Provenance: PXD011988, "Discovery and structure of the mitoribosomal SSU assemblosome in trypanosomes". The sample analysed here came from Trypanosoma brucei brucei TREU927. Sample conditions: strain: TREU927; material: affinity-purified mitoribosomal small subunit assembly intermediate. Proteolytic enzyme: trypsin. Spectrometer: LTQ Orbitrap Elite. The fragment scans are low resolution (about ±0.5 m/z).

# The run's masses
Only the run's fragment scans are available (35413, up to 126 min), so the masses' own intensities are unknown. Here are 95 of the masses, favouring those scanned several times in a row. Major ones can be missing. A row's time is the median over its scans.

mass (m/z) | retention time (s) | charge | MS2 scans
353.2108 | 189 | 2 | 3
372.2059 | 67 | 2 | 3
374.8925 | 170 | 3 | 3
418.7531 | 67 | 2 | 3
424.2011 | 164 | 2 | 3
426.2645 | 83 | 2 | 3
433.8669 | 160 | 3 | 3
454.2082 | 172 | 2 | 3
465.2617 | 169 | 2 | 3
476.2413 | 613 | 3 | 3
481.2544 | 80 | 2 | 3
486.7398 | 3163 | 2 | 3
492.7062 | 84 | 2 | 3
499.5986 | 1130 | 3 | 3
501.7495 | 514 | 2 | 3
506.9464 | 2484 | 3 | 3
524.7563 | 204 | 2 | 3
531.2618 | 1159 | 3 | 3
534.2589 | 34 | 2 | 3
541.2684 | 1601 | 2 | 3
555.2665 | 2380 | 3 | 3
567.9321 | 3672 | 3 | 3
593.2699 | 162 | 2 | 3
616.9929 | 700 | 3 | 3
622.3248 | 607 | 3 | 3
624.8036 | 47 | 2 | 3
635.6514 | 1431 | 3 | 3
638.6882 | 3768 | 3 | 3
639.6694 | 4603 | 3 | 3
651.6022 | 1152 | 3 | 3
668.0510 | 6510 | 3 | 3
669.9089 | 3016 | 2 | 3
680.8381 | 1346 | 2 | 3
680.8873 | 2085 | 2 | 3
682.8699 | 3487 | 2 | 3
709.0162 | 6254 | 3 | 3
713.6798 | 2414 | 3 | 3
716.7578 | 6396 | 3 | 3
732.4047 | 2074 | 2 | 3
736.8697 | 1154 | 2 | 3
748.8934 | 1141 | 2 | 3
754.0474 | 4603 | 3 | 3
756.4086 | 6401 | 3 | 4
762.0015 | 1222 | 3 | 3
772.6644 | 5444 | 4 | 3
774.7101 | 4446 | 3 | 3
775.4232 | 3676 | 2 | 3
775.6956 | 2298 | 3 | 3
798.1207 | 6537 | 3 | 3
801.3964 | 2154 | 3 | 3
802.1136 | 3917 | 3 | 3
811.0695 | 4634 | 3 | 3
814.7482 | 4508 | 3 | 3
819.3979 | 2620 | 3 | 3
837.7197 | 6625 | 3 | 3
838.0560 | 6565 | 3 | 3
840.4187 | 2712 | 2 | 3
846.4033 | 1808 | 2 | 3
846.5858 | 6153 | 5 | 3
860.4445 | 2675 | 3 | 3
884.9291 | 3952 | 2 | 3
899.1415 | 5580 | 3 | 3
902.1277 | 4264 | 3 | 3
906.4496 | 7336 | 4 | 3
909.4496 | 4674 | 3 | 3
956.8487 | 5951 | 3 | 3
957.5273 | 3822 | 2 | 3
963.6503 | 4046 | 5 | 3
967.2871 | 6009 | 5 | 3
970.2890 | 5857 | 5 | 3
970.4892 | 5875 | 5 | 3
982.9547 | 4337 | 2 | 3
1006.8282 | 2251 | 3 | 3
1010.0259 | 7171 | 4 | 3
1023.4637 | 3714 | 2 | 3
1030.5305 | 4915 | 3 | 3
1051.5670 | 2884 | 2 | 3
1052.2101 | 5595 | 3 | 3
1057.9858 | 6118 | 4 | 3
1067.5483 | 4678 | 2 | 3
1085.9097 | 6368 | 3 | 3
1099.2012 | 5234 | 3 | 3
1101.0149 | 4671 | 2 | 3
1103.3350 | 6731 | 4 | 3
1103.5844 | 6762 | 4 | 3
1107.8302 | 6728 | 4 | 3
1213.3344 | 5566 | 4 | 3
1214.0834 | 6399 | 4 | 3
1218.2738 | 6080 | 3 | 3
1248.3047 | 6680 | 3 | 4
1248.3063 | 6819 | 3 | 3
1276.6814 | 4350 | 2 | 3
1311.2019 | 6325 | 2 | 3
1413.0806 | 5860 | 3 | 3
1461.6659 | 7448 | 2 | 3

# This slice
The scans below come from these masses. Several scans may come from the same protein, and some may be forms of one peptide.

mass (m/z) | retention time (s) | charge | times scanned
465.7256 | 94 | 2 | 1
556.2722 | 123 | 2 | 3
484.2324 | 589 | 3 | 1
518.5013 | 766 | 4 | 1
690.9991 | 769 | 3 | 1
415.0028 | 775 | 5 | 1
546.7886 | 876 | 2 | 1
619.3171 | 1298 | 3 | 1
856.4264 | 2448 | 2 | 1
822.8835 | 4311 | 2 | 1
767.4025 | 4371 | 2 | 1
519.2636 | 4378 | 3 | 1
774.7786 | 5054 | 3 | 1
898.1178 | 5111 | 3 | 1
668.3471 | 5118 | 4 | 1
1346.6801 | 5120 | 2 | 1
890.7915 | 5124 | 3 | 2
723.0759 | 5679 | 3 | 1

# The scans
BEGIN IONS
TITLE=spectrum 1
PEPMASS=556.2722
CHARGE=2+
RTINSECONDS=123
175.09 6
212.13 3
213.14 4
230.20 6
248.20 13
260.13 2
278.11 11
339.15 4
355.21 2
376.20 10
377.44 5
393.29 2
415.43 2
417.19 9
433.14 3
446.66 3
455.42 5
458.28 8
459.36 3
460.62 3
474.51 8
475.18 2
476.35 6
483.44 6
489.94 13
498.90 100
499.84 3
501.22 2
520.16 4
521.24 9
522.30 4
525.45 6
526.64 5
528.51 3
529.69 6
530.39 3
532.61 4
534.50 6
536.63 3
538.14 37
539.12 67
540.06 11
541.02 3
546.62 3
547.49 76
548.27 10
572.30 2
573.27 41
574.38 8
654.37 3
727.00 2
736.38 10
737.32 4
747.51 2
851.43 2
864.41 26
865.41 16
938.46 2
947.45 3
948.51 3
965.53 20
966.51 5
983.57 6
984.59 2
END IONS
Ion assignments: 498.90 [y(8)²⁺]; 547.49 [precursor-H2O²⁺]; 539.12 [y(4)]; 573.27 [b(5)]; 864.41 [b(7)]; 965.53 [b(8)]; 865.41 [b(7) iso1]; 248.20 [y(2)]; 489.94 [y(8)-H2O²⁺]; 540.06 [y(4) iso1]; 278.11 [b(5)-H2O²⁺]; 736.38 [b(6)]; 376.20 [y(3)]; 521.24 [y(4)-H2O]; 458.28 [b(4)]; 574.38 [b(5) iso1]; 230.20 [y(2)-H2O]; 175.09 [a(2)]; 966.51 [b(8) iso1]; 737.32 [b(6) iso1]; 947.45 [b(8)-H2O]; 459.36 [b(4) iso1]; 654.37 [y(5)]
Proposed peptides:
1. DSVRDYQTK [near certain]
From: Uncharacterized protein (30M24.380, Q586P5)

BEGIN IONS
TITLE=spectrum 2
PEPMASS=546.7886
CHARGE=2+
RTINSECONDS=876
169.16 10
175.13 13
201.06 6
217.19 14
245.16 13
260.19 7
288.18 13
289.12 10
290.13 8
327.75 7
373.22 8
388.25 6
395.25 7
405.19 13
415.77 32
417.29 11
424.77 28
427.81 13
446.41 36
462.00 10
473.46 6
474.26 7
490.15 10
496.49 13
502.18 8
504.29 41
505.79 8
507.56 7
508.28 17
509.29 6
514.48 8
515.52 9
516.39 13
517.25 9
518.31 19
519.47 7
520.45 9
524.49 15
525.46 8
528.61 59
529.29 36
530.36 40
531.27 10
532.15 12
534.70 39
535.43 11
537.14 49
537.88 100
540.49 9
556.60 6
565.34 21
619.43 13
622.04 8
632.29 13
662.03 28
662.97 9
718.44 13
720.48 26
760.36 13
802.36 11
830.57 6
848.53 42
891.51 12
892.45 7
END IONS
Ion assignments: 537.88 [precursor-H2O²⁺]; 848.53 [y(7)]; 424.77 [y(7)²⁺]; 720.48 [y(6)]; 518.31 [y(4)]; 217.19 [a(2)]; 245.16 [b(2)]; 288.18 [y(2)]; 619.43 [y(5)]; 175.13 [y(1)]; 417.29 [y(3)]; 373.22 [b(3)]; 474.26 [b(4)]; 519.47 [y(4) iso1]; 830.57 [y(7)-H2O]
Proposed peptides:
1. LMQTTTELR [near certain]
From: DUF4201 domain-containing protein (Tb11.02.0210, Q386P9)

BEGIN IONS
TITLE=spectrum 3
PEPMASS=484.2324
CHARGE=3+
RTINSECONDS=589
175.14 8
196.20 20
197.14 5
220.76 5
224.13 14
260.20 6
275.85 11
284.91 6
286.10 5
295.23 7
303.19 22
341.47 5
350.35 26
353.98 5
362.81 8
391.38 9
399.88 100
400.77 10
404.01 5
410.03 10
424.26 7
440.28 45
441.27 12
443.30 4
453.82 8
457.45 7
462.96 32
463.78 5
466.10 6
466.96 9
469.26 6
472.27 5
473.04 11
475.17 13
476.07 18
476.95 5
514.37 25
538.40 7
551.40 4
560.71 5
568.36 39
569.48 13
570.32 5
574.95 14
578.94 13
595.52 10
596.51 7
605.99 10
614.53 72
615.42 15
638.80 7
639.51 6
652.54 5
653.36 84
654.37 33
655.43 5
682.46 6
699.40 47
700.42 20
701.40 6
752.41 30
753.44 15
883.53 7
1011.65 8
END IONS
Ion assignments: 196.20 [y(3)²⁺]; 473.04 [b(4)-NH3 or y(8)-NH3²⁺]; 466.96 [b(8)²⁺]; 391.38 [y(3)]; 538.40 [y(9)²⁺]; 260.20 [y(2)]
Proposed peptides:
1. EMDNAHFSKMLK [likely]
From: P25-alpha (Tb04.2H8.1370, D6XFL0), if the peptide is right

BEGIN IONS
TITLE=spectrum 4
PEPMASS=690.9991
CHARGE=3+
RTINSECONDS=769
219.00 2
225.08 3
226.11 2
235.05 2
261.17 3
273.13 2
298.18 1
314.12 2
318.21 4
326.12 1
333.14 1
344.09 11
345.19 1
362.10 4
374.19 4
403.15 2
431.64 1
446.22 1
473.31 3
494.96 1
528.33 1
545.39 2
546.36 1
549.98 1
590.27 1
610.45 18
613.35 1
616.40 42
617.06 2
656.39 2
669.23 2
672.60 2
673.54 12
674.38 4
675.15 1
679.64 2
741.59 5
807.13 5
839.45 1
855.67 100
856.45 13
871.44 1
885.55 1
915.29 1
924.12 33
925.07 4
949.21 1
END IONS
Ion assignments: 855.67 [y(14)²⁺]; 616.40 [y(15)³⁺]; 924.12 [y(15)²⁺]; 610.45 [y(15)-H2O³⁺]; 344.09 [b(3)-H2O or b(6)²⁺]; 741.59 [y(12)²⁺]; 807.13 [y(13)²⁺]; 362.10 [b(3)]; 225.08 [b(2)]; 617.06 [b(10)²⁺]
Proposed peptides:
1. SHHPMPQFNRPEVAMHR [near certain]
From: Uncharacterized protein (30M24.380, Q586P5)

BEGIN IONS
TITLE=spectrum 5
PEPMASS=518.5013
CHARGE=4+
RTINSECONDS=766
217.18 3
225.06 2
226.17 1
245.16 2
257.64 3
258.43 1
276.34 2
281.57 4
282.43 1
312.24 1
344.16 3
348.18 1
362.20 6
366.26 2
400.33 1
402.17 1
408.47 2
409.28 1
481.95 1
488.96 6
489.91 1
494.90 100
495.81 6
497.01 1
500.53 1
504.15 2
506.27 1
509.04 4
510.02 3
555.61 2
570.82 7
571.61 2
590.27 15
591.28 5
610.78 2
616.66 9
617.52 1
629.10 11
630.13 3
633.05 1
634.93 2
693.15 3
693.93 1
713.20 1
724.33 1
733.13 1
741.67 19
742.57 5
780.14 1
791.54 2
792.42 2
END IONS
Same neutral mass as scan 4, at another charge and at about the same time. Recurring here: that scan's b(2), b(3) and y(12)²⁺.
Ion assignments: 494.90 [y(12)³⁺]; 741.67 [y(12)²⁺]; 590.27 [b(5)]; 629.10 [y(10)²⁺]; 616.66 [y(15)³⁺ or b(10)²⁺]; 362.20 [b(3)]; 591.28 [b(5) iso1]; 693.15 [y(11)²⁺]; 257.64 [y(4)²⁺]; 555.61 [y(9)²⁺]; 225.06 [b(2)]
Proposed peptides:
1. SHHPMPQFNRPEVAMHR [near certain]
From: Uncharacterized protein (30M24.380, Q586P5)

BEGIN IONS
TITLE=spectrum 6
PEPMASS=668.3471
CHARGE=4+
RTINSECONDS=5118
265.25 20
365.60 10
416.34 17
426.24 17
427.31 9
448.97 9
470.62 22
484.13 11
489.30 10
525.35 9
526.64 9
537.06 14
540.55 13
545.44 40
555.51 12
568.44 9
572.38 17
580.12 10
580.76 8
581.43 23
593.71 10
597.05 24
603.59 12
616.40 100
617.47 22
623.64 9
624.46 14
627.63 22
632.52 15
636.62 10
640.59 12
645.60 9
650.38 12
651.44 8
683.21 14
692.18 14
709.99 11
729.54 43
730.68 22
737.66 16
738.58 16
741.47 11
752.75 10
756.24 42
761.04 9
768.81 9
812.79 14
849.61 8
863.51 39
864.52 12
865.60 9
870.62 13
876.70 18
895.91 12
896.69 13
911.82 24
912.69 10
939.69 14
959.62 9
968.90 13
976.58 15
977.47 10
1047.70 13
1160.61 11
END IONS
Ion assignments: 616.40 [y(5)]; 729.54 [y(6)]; 756.24 [y(13)²⁺]; 545.44 [y(4)]; 863.51 [b(6)]; 627.63 [y(11)²⁺]; 730.68 [y(6) iso1]; 617.47 [y(5) iso1]; 470.62 [y(8)²⁺]; 265.25 [b(2)]; 416.34 [y(3)]; 976.58 [b(7)]; 812.79 [y(14)²⁺]; 939.69 [y(8)]; 692.18 [y(12)²⁺]; 1047.70 [b(8)]; 864.52 [b(6) iso1]; 1160.61 [b(9)]; 977.47 [b(7) iso1]
Proposed peptides:
1. YTPWEWIAIQEADQPLIAEQIR [near certain]
From: Uncharacterized protein (30M24.380, Q586P5)

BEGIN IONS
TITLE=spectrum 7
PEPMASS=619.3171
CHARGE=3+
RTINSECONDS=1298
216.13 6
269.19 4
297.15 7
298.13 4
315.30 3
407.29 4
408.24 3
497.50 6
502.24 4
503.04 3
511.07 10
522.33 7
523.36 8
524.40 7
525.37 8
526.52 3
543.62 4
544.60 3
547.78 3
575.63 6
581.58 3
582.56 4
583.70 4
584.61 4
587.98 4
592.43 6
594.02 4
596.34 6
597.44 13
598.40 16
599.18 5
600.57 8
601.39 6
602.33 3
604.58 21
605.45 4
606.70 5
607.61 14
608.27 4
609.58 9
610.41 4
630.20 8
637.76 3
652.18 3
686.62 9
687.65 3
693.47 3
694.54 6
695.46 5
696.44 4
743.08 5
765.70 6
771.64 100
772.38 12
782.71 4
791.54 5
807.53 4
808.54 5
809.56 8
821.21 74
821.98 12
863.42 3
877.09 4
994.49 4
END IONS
Ion assignments: 771.64 [y(13)²⁺]; 821.21 [y(14)²⁺]; 598.40 [b(6)]; 686.62 [y(11)²⁺]; 630.20 [y(10)²⁺]; 297.15 [b(3)-H2O]; 216.13 [b(2)]; 743.08 [y(12)²⁺]; 791.54 [b(14)²⁺]; 315.30 [b(3)]
Proposed peptides:
1. NTVGLLPAHM[Oxidation]WETDKK [near certain]
From: Uncharacterized protein (30M24.380, Q586P5)

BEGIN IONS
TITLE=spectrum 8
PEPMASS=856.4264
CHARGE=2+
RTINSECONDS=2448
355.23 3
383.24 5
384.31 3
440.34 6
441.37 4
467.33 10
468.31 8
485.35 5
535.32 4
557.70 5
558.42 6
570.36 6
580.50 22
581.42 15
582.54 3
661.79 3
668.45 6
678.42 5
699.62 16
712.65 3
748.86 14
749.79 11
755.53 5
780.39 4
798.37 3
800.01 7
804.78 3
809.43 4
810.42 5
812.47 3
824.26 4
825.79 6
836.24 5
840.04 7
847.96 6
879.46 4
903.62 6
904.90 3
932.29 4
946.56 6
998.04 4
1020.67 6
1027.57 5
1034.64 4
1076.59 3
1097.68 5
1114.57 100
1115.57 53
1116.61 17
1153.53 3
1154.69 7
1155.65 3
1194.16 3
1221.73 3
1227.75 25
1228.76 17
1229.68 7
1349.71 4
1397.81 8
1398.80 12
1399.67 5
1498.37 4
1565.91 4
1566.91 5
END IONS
Ion assignments: 1114.57 [y(9)]; 1115.57 [y(9) iso1]; 1227.75 [y(10)]; 580.50 [b(6)-H2O]; 1228.76 [y(10) iso1]; 699.62 [y(12)²⁺]; 748.86 [y(13)²⁺]; 467.33 [b(5)-H2O]; 1397.81 [y(12)]; 946.56 [y(7)]; 903.62 [b(9)]; 678.42 [y(5)]; 485.35 [b(5)]; 809.43 [y(6)]; 1349.71 [b(12)]; 1034.64 [b(10)]; 1565.91 [b(14)]; 355.23 [b(4)-NH3]
Proposed peptides:
1. NTVGLLPAHMWETDK [near certain]
From: Uncharacterized protein (30M24.380, Q586P5)

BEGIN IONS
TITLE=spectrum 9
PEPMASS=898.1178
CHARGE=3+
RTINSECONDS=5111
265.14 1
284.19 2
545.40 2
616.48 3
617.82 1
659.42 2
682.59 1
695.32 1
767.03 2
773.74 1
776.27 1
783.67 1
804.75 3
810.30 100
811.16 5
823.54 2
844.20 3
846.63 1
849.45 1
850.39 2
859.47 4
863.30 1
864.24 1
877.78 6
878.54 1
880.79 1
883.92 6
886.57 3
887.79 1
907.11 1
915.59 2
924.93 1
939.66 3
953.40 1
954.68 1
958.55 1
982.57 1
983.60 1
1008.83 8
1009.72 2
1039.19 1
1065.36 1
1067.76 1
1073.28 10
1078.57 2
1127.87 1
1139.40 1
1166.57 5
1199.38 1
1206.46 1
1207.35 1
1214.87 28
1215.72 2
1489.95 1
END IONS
Compared with scan 6, this peptide measures about 21.97 Da heavier. The peaks in common include scan 6's y(4), y(5) and y(8). Moved by the same mass, divided by the ion's charge: that scan's y(14)²⁺ to 823.54.
Ion assignments: 1214.87 [y(20)²⁺]; 1073.28 [y(18)²⁺]; 1008.83 [y(17)²⁺]; 877.78 [b(14)²⁺]; 1166.57 [y(19)²⁺]; 616.48 [y(5)]; 939.66 [y(8)]; 915.59 [y(16)²⁺]; 823.54 [y(14)²⁺]; 545.40 [y(4)]; 659.42 [b(5)-H2O]
Proposed peptides:
1. YTPWEWIAIQEADQPLIAEQIR with a sodium ion in place of a proton (+21.982 Da) (unlocalised) [very likely]
From: Uncharacterized protein (30M24.380, Q586P5)

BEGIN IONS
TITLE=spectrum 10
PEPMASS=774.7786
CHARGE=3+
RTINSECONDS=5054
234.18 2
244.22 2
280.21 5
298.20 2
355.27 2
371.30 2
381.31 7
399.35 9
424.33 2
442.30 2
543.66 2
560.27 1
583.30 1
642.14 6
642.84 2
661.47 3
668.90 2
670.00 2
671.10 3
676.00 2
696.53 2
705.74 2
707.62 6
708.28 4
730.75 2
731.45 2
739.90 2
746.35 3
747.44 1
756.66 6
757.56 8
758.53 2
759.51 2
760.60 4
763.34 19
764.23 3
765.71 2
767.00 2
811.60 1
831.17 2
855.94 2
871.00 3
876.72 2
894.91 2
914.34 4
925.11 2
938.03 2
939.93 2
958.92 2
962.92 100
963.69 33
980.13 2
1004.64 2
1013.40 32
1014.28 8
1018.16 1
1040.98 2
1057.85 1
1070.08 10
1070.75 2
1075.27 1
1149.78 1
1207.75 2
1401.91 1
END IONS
Ion assignments: 962.92 [y(18)²⁺]; 1013.40 [y(19)²⁺]; 1070.08 [y(20)²⁺]; 399.35 [b(4)]; 381.31 [b(4)-H2O]; 914.34 [y(17)²⁺]; 543.66 [y(10)²⁺]
Proposed peptides:
1. SPLTPSSLVILENAAASLLNRR [very likely]
From: Uncharacterized protein (Tb11.02.1920, Q385Y0)

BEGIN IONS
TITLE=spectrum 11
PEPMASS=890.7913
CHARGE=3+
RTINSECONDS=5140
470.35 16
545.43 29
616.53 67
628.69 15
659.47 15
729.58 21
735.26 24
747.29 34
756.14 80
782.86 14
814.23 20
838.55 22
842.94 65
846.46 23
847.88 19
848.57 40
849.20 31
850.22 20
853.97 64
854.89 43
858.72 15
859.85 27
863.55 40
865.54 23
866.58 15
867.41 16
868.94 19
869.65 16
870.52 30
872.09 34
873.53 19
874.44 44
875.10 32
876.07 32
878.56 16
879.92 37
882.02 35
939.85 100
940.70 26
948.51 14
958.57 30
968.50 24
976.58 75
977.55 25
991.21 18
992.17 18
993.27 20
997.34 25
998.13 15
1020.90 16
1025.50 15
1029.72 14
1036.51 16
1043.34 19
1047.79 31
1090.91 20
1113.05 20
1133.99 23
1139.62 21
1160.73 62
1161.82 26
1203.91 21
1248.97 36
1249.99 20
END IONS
The same neutral mass as scan 6, at another charge and at about the same time. The peaks in common include that scan's b(7), b(8), b(9), y(4), y(5), y(6), y(8) and y(13)²⁺.
Ion assignments: 939.85 [y(8)]; 756.14 [y(13)²⁺]; 976.58 [b(7)]; 616.53 [y(5)]; 1160.73 [b(9)]; 863.55 [b(6)]; 1248.97 [b(21)²⁺]; 1047.79 [b(8)]; 958.57 [b(7)-H2O]; 545.43 [y(4)]; 1161.82 [b(9) iso1]; 940.70 [y(8) iso1]; 977.55 [b(7) iso1]; 729.58 [y(6)]; 1203.91 [y(20)²⁺]; 659.47 [b(5)-H2O]
Proposed peptides:
1. YTPWEWIAIQEADQPLIAEQIR [near certain]
From: Uncharacterized protein (30M24.380, Q586P5)

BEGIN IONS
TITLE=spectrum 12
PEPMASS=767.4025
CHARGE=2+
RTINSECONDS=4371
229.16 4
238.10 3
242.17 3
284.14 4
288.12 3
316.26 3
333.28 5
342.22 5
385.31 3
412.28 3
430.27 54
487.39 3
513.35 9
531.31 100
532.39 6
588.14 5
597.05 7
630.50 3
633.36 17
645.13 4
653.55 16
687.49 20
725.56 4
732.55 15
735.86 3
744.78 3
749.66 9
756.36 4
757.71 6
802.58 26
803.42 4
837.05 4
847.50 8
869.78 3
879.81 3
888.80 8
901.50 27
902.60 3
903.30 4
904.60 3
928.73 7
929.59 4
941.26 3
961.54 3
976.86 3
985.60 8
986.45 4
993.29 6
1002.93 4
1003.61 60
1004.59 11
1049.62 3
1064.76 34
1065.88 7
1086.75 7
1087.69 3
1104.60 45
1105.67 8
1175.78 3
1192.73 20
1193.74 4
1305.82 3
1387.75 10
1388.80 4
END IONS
Ion assignments: 531.31 [y(4)]; 1003.61 [b(9)]; 430.27 [y(3)]; 1104.60 [b(10)]; 1064.76 [y(9)]; 901.50 [y(8)]; 802.58 [y(7)]; 687.49 [y(6)]; 1192.73 [y(10)]; 633.36 [b(5)]; 653.55 [y(11)²⁺]; 732.55 [b(6)]; 1004.59 [b(9) iso1]; 1387.75 [b(12)]; 513.35 [y(4)-H2O]; 985.60 [b(9)-H2O]; 847.50 [b(7)]; 1105.67 [b(10) iso1]; 1065.88 [y(9) iso1]; 1086.75 [b(10)-H2O]; 597.05 [y(10)²⁺]; 532.39 [y(4) iso1]; 333.28 [y(2)]; 342.22 [b(3)]; 229.16 [b(2)]; 1388.80 [b(12) iso1]; 803.42 [y(7) iso1]; 1193.74 [y(10) iso1]; 986.45 [b(9)-H2O iso1]; 630.50 [y(5)]; 904.60 [b(8)]; 902.60 [y(8) iso1]; 412.28 [y(3)-H2O]; 316.26 [y(2)-NH3]; 1305.82 [y(11)]
Proposed peptides:
1. DLLQYVDGVTPWK [near certain]
From: Uncharacterized protein (30M24.380, Q586P5)

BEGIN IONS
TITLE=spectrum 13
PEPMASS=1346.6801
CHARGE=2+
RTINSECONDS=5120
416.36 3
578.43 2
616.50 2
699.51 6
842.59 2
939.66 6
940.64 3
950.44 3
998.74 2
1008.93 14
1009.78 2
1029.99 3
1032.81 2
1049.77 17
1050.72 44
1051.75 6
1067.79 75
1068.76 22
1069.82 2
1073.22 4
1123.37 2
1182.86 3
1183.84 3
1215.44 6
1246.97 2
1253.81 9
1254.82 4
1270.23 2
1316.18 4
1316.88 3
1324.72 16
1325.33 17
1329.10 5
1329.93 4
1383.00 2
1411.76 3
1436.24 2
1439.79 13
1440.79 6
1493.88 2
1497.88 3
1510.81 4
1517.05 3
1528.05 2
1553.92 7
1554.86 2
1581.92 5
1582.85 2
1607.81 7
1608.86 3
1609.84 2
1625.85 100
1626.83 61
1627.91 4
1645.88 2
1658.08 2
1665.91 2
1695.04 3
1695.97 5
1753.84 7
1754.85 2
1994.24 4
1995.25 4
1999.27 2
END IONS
Same neutral mass as scan 9, at another charge and at about the same time. A modification may sit on another residue here, which would move the fragments between the two sites. Shared peaks include scan 9's y(5), y(8) and y(18)²⁺.
Ion assignments: 1625.85 [b(13)]; 1067.79 [y(9)]; 1626.83 [b(13) iso1]; 1050.72 [y(9)-NH3]; 1068.76 [y(9) iso1]; 1049.77 [y(9)-H2O]; 1439.79 [b(11)]; 1253.81 [y(11)]; 1753.84 [b(14)]; 1607.81 [b(13)-H2O]; 1440.79 [b(11) iso1]; 939.66 [y(8)]; 699.51 [b(5)]; 1051.75 [y(9)-NH3 iso1]; 1995.25 [y(17) iso1]; 1254.82 [y(11) iso1]; 1994.24 [y(17)]; 1073.22 [y(18)²⁺]; 1411.76 [a(11)]; 1695.04 [y(15)]; 416.36 [y(3)]; 940.64 [y(8) iso1]; 1754.85 [b(14) iso1]; 616.50 [y(5)]; 842.59 [y(7)]
Proposed peptides:
1. YTPWEWIAIQEADQPLIAEQIR with a sodium ion in place of a proton (+21.982 Da) (unlocalised) [very likely]
From: Uncharacterized protein (30M24.380, Q586P5)

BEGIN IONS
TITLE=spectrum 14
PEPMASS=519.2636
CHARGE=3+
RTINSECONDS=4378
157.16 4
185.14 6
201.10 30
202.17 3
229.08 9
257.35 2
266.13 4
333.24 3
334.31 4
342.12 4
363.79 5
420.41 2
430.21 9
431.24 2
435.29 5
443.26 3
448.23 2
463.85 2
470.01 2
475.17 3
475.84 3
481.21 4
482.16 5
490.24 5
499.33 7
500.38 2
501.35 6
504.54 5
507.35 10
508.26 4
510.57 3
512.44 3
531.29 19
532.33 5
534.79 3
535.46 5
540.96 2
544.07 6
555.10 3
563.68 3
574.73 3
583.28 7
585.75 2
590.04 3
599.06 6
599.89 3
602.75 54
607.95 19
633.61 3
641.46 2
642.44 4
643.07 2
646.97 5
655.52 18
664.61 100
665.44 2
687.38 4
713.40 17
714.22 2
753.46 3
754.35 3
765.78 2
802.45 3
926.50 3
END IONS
Ion assignments: -
Proposed peptides: no confident match

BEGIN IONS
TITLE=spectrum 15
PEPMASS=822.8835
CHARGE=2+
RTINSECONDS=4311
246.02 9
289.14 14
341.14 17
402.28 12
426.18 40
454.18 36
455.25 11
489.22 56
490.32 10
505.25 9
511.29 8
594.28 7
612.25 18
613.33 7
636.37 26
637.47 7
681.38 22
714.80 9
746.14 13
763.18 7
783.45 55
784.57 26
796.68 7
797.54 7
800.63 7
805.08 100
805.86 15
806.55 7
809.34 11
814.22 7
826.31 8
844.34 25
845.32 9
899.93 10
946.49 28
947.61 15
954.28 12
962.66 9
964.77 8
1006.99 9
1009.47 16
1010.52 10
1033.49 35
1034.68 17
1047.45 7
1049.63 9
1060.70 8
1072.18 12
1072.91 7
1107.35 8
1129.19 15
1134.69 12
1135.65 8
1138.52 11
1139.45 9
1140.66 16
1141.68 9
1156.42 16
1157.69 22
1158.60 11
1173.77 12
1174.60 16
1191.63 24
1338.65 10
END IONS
Ion assignments: 489.22 [y(4)]; 783.45 [y(6)]; 426.18 [a(4)]; 454.18 [b(4)]; 1033.49 [y(8)]; 946.49 [y(7)]; 636.37 [y(5)]; 784.57 [y(6) iso1]; 844.34 [b(8)-H2O]; 1191.63 [y(10)]; 681.38 [b(7)-H2O]; 612.25 [b(6)]; 341.14 [b(3)]; 1034.68 [y(8) iso1]; 1156.42 [b(10)]; 1009.47 [b(9)]; 1174.60 [y(10)-NH3]; 947.61 [y(7) iso1]; 289.14 [y(2)]; 1134.69 [y(9)]; 402.28 [y(3)]; 455.25 [b(4) iso1]; 1138.52 [b(10)-H2O]; 1338.65 [b(12)-H2O]; 490.32 [y(4) iso1]; 1010.52 [b(9) iso1]; 511.29 [b(5)]; 1135.65 [y(9) iso1]; 613.33 [b(6) iso1]; 594.28 [b(6)-H2O]; 637.47 [y(5) iso1]
Proposed peptides:
1. [Gln->pyro-Glu]-QDNIGTSYFFSLNR [near certain]
From: Uncharacterized protein (30M24.380, Q586P5)

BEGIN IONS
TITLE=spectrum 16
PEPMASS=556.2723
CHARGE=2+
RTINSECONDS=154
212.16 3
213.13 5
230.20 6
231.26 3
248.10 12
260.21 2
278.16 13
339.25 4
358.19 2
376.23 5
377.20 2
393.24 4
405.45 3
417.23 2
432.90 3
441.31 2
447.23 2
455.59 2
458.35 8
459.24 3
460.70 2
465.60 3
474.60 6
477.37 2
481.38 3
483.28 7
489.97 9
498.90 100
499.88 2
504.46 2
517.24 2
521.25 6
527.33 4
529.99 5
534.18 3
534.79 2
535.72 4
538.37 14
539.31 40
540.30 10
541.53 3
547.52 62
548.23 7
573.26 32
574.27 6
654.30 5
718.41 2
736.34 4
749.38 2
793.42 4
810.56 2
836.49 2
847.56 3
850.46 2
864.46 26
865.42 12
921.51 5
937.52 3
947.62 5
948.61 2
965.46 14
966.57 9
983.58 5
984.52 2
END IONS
The same precursor as scan 1. The peaks in common include scan 1's b(6), b(7), b(8), y(2), y(3), y(4), y(5) and y(8)²⁺.
Ion assignments: 498.90 [y(8)²⁺]; 547.52 [precursor-H2O²⁺]; 539.31 [y(4)]; 573.26 [b(5)]; 864.46 [b(7)]; 965.46 [b(8)]; 278.16 [b(5)-H2O²⁺]; 248.10 [y(2)]; 865.42 [b(7) iso1]; 540.30 [y(4) iso1]; 489.97 [y(8)-H2O²⁺]; 966.57 [b(8) iso1]; 458.35 [b(4)]; 521.25 [y(4)-H2O]; 230.20 [y(2)-H2O]; 574.27 [b(5) iso1]; 654.30 [y(5)]; 376.23 [y(3)]; 793.42 [y(6)-NH3]; 736.34 [b(6)]; 459.24 [b(4) iso1]; 358.19 [y(3)-H2O]; 718.41 [b(6)-H2O]; 810.56 [y(6)]
Proposed peptides:
1. DSVRDYQTK [near certain]
From: Uncharacterized protein (30M24.380, Q586P5)

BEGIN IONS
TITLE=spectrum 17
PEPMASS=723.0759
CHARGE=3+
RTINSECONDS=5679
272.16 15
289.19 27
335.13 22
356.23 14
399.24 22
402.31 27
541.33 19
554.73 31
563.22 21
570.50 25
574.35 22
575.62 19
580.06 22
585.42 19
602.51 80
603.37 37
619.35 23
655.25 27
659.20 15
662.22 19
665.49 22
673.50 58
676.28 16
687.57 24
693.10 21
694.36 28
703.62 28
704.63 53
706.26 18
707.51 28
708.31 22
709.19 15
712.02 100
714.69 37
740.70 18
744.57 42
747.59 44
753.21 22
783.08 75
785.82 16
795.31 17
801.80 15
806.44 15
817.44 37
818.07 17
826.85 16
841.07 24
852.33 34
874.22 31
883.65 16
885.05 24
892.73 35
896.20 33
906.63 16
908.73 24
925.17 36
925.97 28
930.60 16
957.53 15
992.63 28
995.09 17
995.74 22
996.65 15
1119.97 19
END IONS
Ion assignments: 712.02 [b(14)²⁺]; 602.51 [y(5)]; 783.08 [b(16)²⁺]; 673.50 [y(6)]; 747.59 [b(15)²⁺]; 744.57 [y(7)]; 603.37 [y(5) iso1]; 817.44 [b(17)-H2O²⁺]; 874.22 [b(18)-H2O²⁺]; 554.73 [b(11)²⁺]; 402.31 [y(3)]; 289.19 [y(2)]; 619.35 [b(12)²⁺]; 399.24 [b(4)]; 995.74 [b(10)]; 585.42 [y(5)-NH3]; 272.16 [y(2)-NH3]
Proposed peptides:
1. SPLTPSSLVILENAAASLLNR at M+1 [likely]
2. SPLTPSSLVILEN[Deamidated]AAASLLNR [long shot]
Either deamidation, or the instrument picked a heavier isotope.
From: Uncharacterized protein (Tb11.02.1920, Q385Y0)

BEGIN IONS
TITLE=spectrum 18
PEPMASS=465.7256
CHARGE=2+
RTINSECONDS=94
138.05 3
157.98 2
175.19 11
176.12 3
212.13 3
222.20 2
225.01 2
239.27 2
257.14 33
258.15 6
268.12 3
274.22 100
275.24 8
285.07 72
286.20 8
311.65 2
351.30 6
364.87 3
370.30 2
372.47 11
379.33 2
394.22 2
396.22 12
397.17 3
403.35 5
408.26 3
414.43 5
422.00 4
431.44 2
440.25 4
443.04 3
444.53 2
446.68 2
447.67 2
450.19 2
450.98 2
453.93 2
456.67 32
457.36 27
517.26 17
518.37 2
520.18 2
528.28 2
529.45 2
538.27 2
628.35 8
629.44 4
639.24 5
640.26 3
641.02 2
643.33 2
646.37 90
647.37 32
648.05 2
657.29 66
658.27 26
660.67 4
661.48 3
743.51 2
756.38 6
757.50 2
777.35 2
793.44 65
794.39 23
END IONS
Ion assignments: 274.22 [y(2)]; 646.37 [y(5)]; 285.07 [b(2)]; 657.29 [b(5)]; 793.44 [y(6)]; 257.14 [a(2)]; 647.37 [y(5) iso1]; 456.67 [precursor-H2O²⁺]; 658.27 [b(5) iso1]; 794.39 [y(6) iso1]; 517.26 [y(4)]; 396.22 [b(3)-H2O]; 175.19 [y(1)]; 628.35 [y(5)-H2O]; 756.38 [b(6)]; 639.24 [b(5)-H2O]; 403.35 [y(3)]; 397.17 [b(3)-H2O iso1]; 757.50 [b(6) iso1]; 518.37 [y(4) iso1]; 528.28 [b(4)]
Proposed peptides:
1. HFENEVR [near certain]
From: Uncharacterized protein (30M24.380, Q586P5)

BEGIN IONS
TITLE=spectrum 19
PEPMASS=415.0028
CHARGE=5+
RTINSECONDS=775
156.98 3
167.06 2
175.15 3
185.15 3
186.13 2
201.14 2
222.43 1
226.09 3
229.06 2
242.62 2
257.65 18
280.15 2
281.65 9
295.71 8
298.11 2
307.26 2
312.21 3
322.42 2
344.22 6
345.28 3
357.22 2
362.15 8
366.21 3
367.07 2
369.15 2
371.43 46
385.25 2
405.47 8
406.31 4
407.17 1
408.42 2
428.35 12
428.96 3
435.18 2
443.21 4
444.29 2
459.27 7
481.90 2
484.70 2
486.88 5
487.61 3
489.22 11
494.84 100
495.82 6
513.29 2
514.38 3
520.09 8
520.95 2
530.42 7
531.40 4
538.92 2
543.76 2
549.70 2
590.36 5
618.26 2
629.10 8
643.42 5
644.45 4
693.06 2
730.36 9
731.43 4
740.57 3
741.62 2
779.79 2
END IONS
Same neutral mass as scan 5, at another charge and at about the same time. Recurring here: scan 5's b(3), b(5), y(4)²⁺, y(10)²⁺, y(11)²⁺ and y(12)³⁺.
Ion assignments: 494.84 [y(12)³⁺]; 371.43 [y(6)²⁺]; 257.65 [y(4)²⁺]; 489.22 [y(8)-H2O²⁺ or y(12)-NH3³⁺]; 362.15 [b(3)]; 629.10 [y(10)²⁺]; 459.27 [b(4)]; 590.36 [b(5)]; 443.21 [y(3)]; 312.21 [y(2)]; 175.15 [y(1)]; 514.38 [y(4)]; 693.06 [y(11)²⁺]; 444.29 [y(3) iso1]
Proposed peptides:
1. SHHPMPQFNRPEVAMHR [near certain]
From: Uncharacterized protein (30M24.380, Q586P5)

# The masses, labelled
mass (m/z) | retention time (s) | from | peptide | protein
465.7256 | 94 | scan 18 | HFENEVR | 30M24.380
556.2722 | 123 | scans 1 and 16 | DSVRDYQTK | 30M24.380
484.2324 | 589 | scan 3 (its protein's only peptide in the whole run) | EMDNAHFSKMLK (uncertain) | P25-alpha (D6XFL0), if the peptide is right (rests on one peptide)
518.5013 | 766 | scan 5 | SHHPMPQFNRPEVAMHR | 30M24.380
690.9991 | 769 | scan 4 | SHHPMPQFNRPEVAMHR | 30M24.380
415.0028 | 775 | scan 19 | SHHPMPQFNRPEVAMHR | 30M24.380
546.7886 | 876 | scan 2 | LMQTTTELR | DUF4201 domain-containing protein (Q386P9)
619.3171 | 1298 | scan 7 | NTVGLLPAHM[Oxidation]WETDKK | 30M24.380
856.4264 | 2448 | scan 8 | NTVGLLPAHMWETDK | 30M24.380
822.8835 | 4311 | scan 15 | [Gln->pyro-Glu]-QDNIGTSYFFSLNR | 30M24.380
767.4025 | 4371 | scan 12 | DLLQYVDGVTPWK | 30M24.380
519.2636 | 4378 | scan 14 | no label | -
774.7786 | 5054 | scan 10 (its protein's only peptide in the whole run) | SPLTPSSLVILENAAASLLNRR | Uncharacterized protein (Q385Y0) (rests on one peptide)
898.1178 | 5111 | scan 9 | YTPWEWIAIQEADQPLIAEQIR and a sodium ion in place of a proton (+21.982 Da), position not fixed by the fragments | 30M24.380
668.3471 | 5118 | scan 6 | YTPWEWIAIQEADQPLIAEQIR | 30M24.380
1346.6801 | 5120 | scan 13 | YTPWEWIAIQEADQPLIAEQIR with a sodium ion in place of a proton (+21.982 Da); the site is not settled | 30M24.380
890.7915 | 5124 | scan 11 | YTPWEWIAIQEADQPLIAEQIR | 30M24.380
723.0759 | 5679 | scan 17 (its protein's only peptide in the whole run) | SPLTPSSLVILENAAASLLNR at M+1 (uncertain) | Uncharacterized protein (Q385Y0) (rests on one peptide)

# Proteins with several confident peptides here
- Scans 1, 4, 5, 6, 7, 8, 9, 11, 12, 13, 15, 16, 18 and 19: 8 peptides of Uncharacterized protein (30M24.380, Q586P5). These scans cover residues 1042-1077, 1091-1110, 1123-1155 and 1164-1172 of its 1181 residues.
- Scans 10 and 17: 2 peptides of Uncharacterized protein (Tb11.02.1920, Q385Y0). These scans cover residues 157-178 of its 225 residues.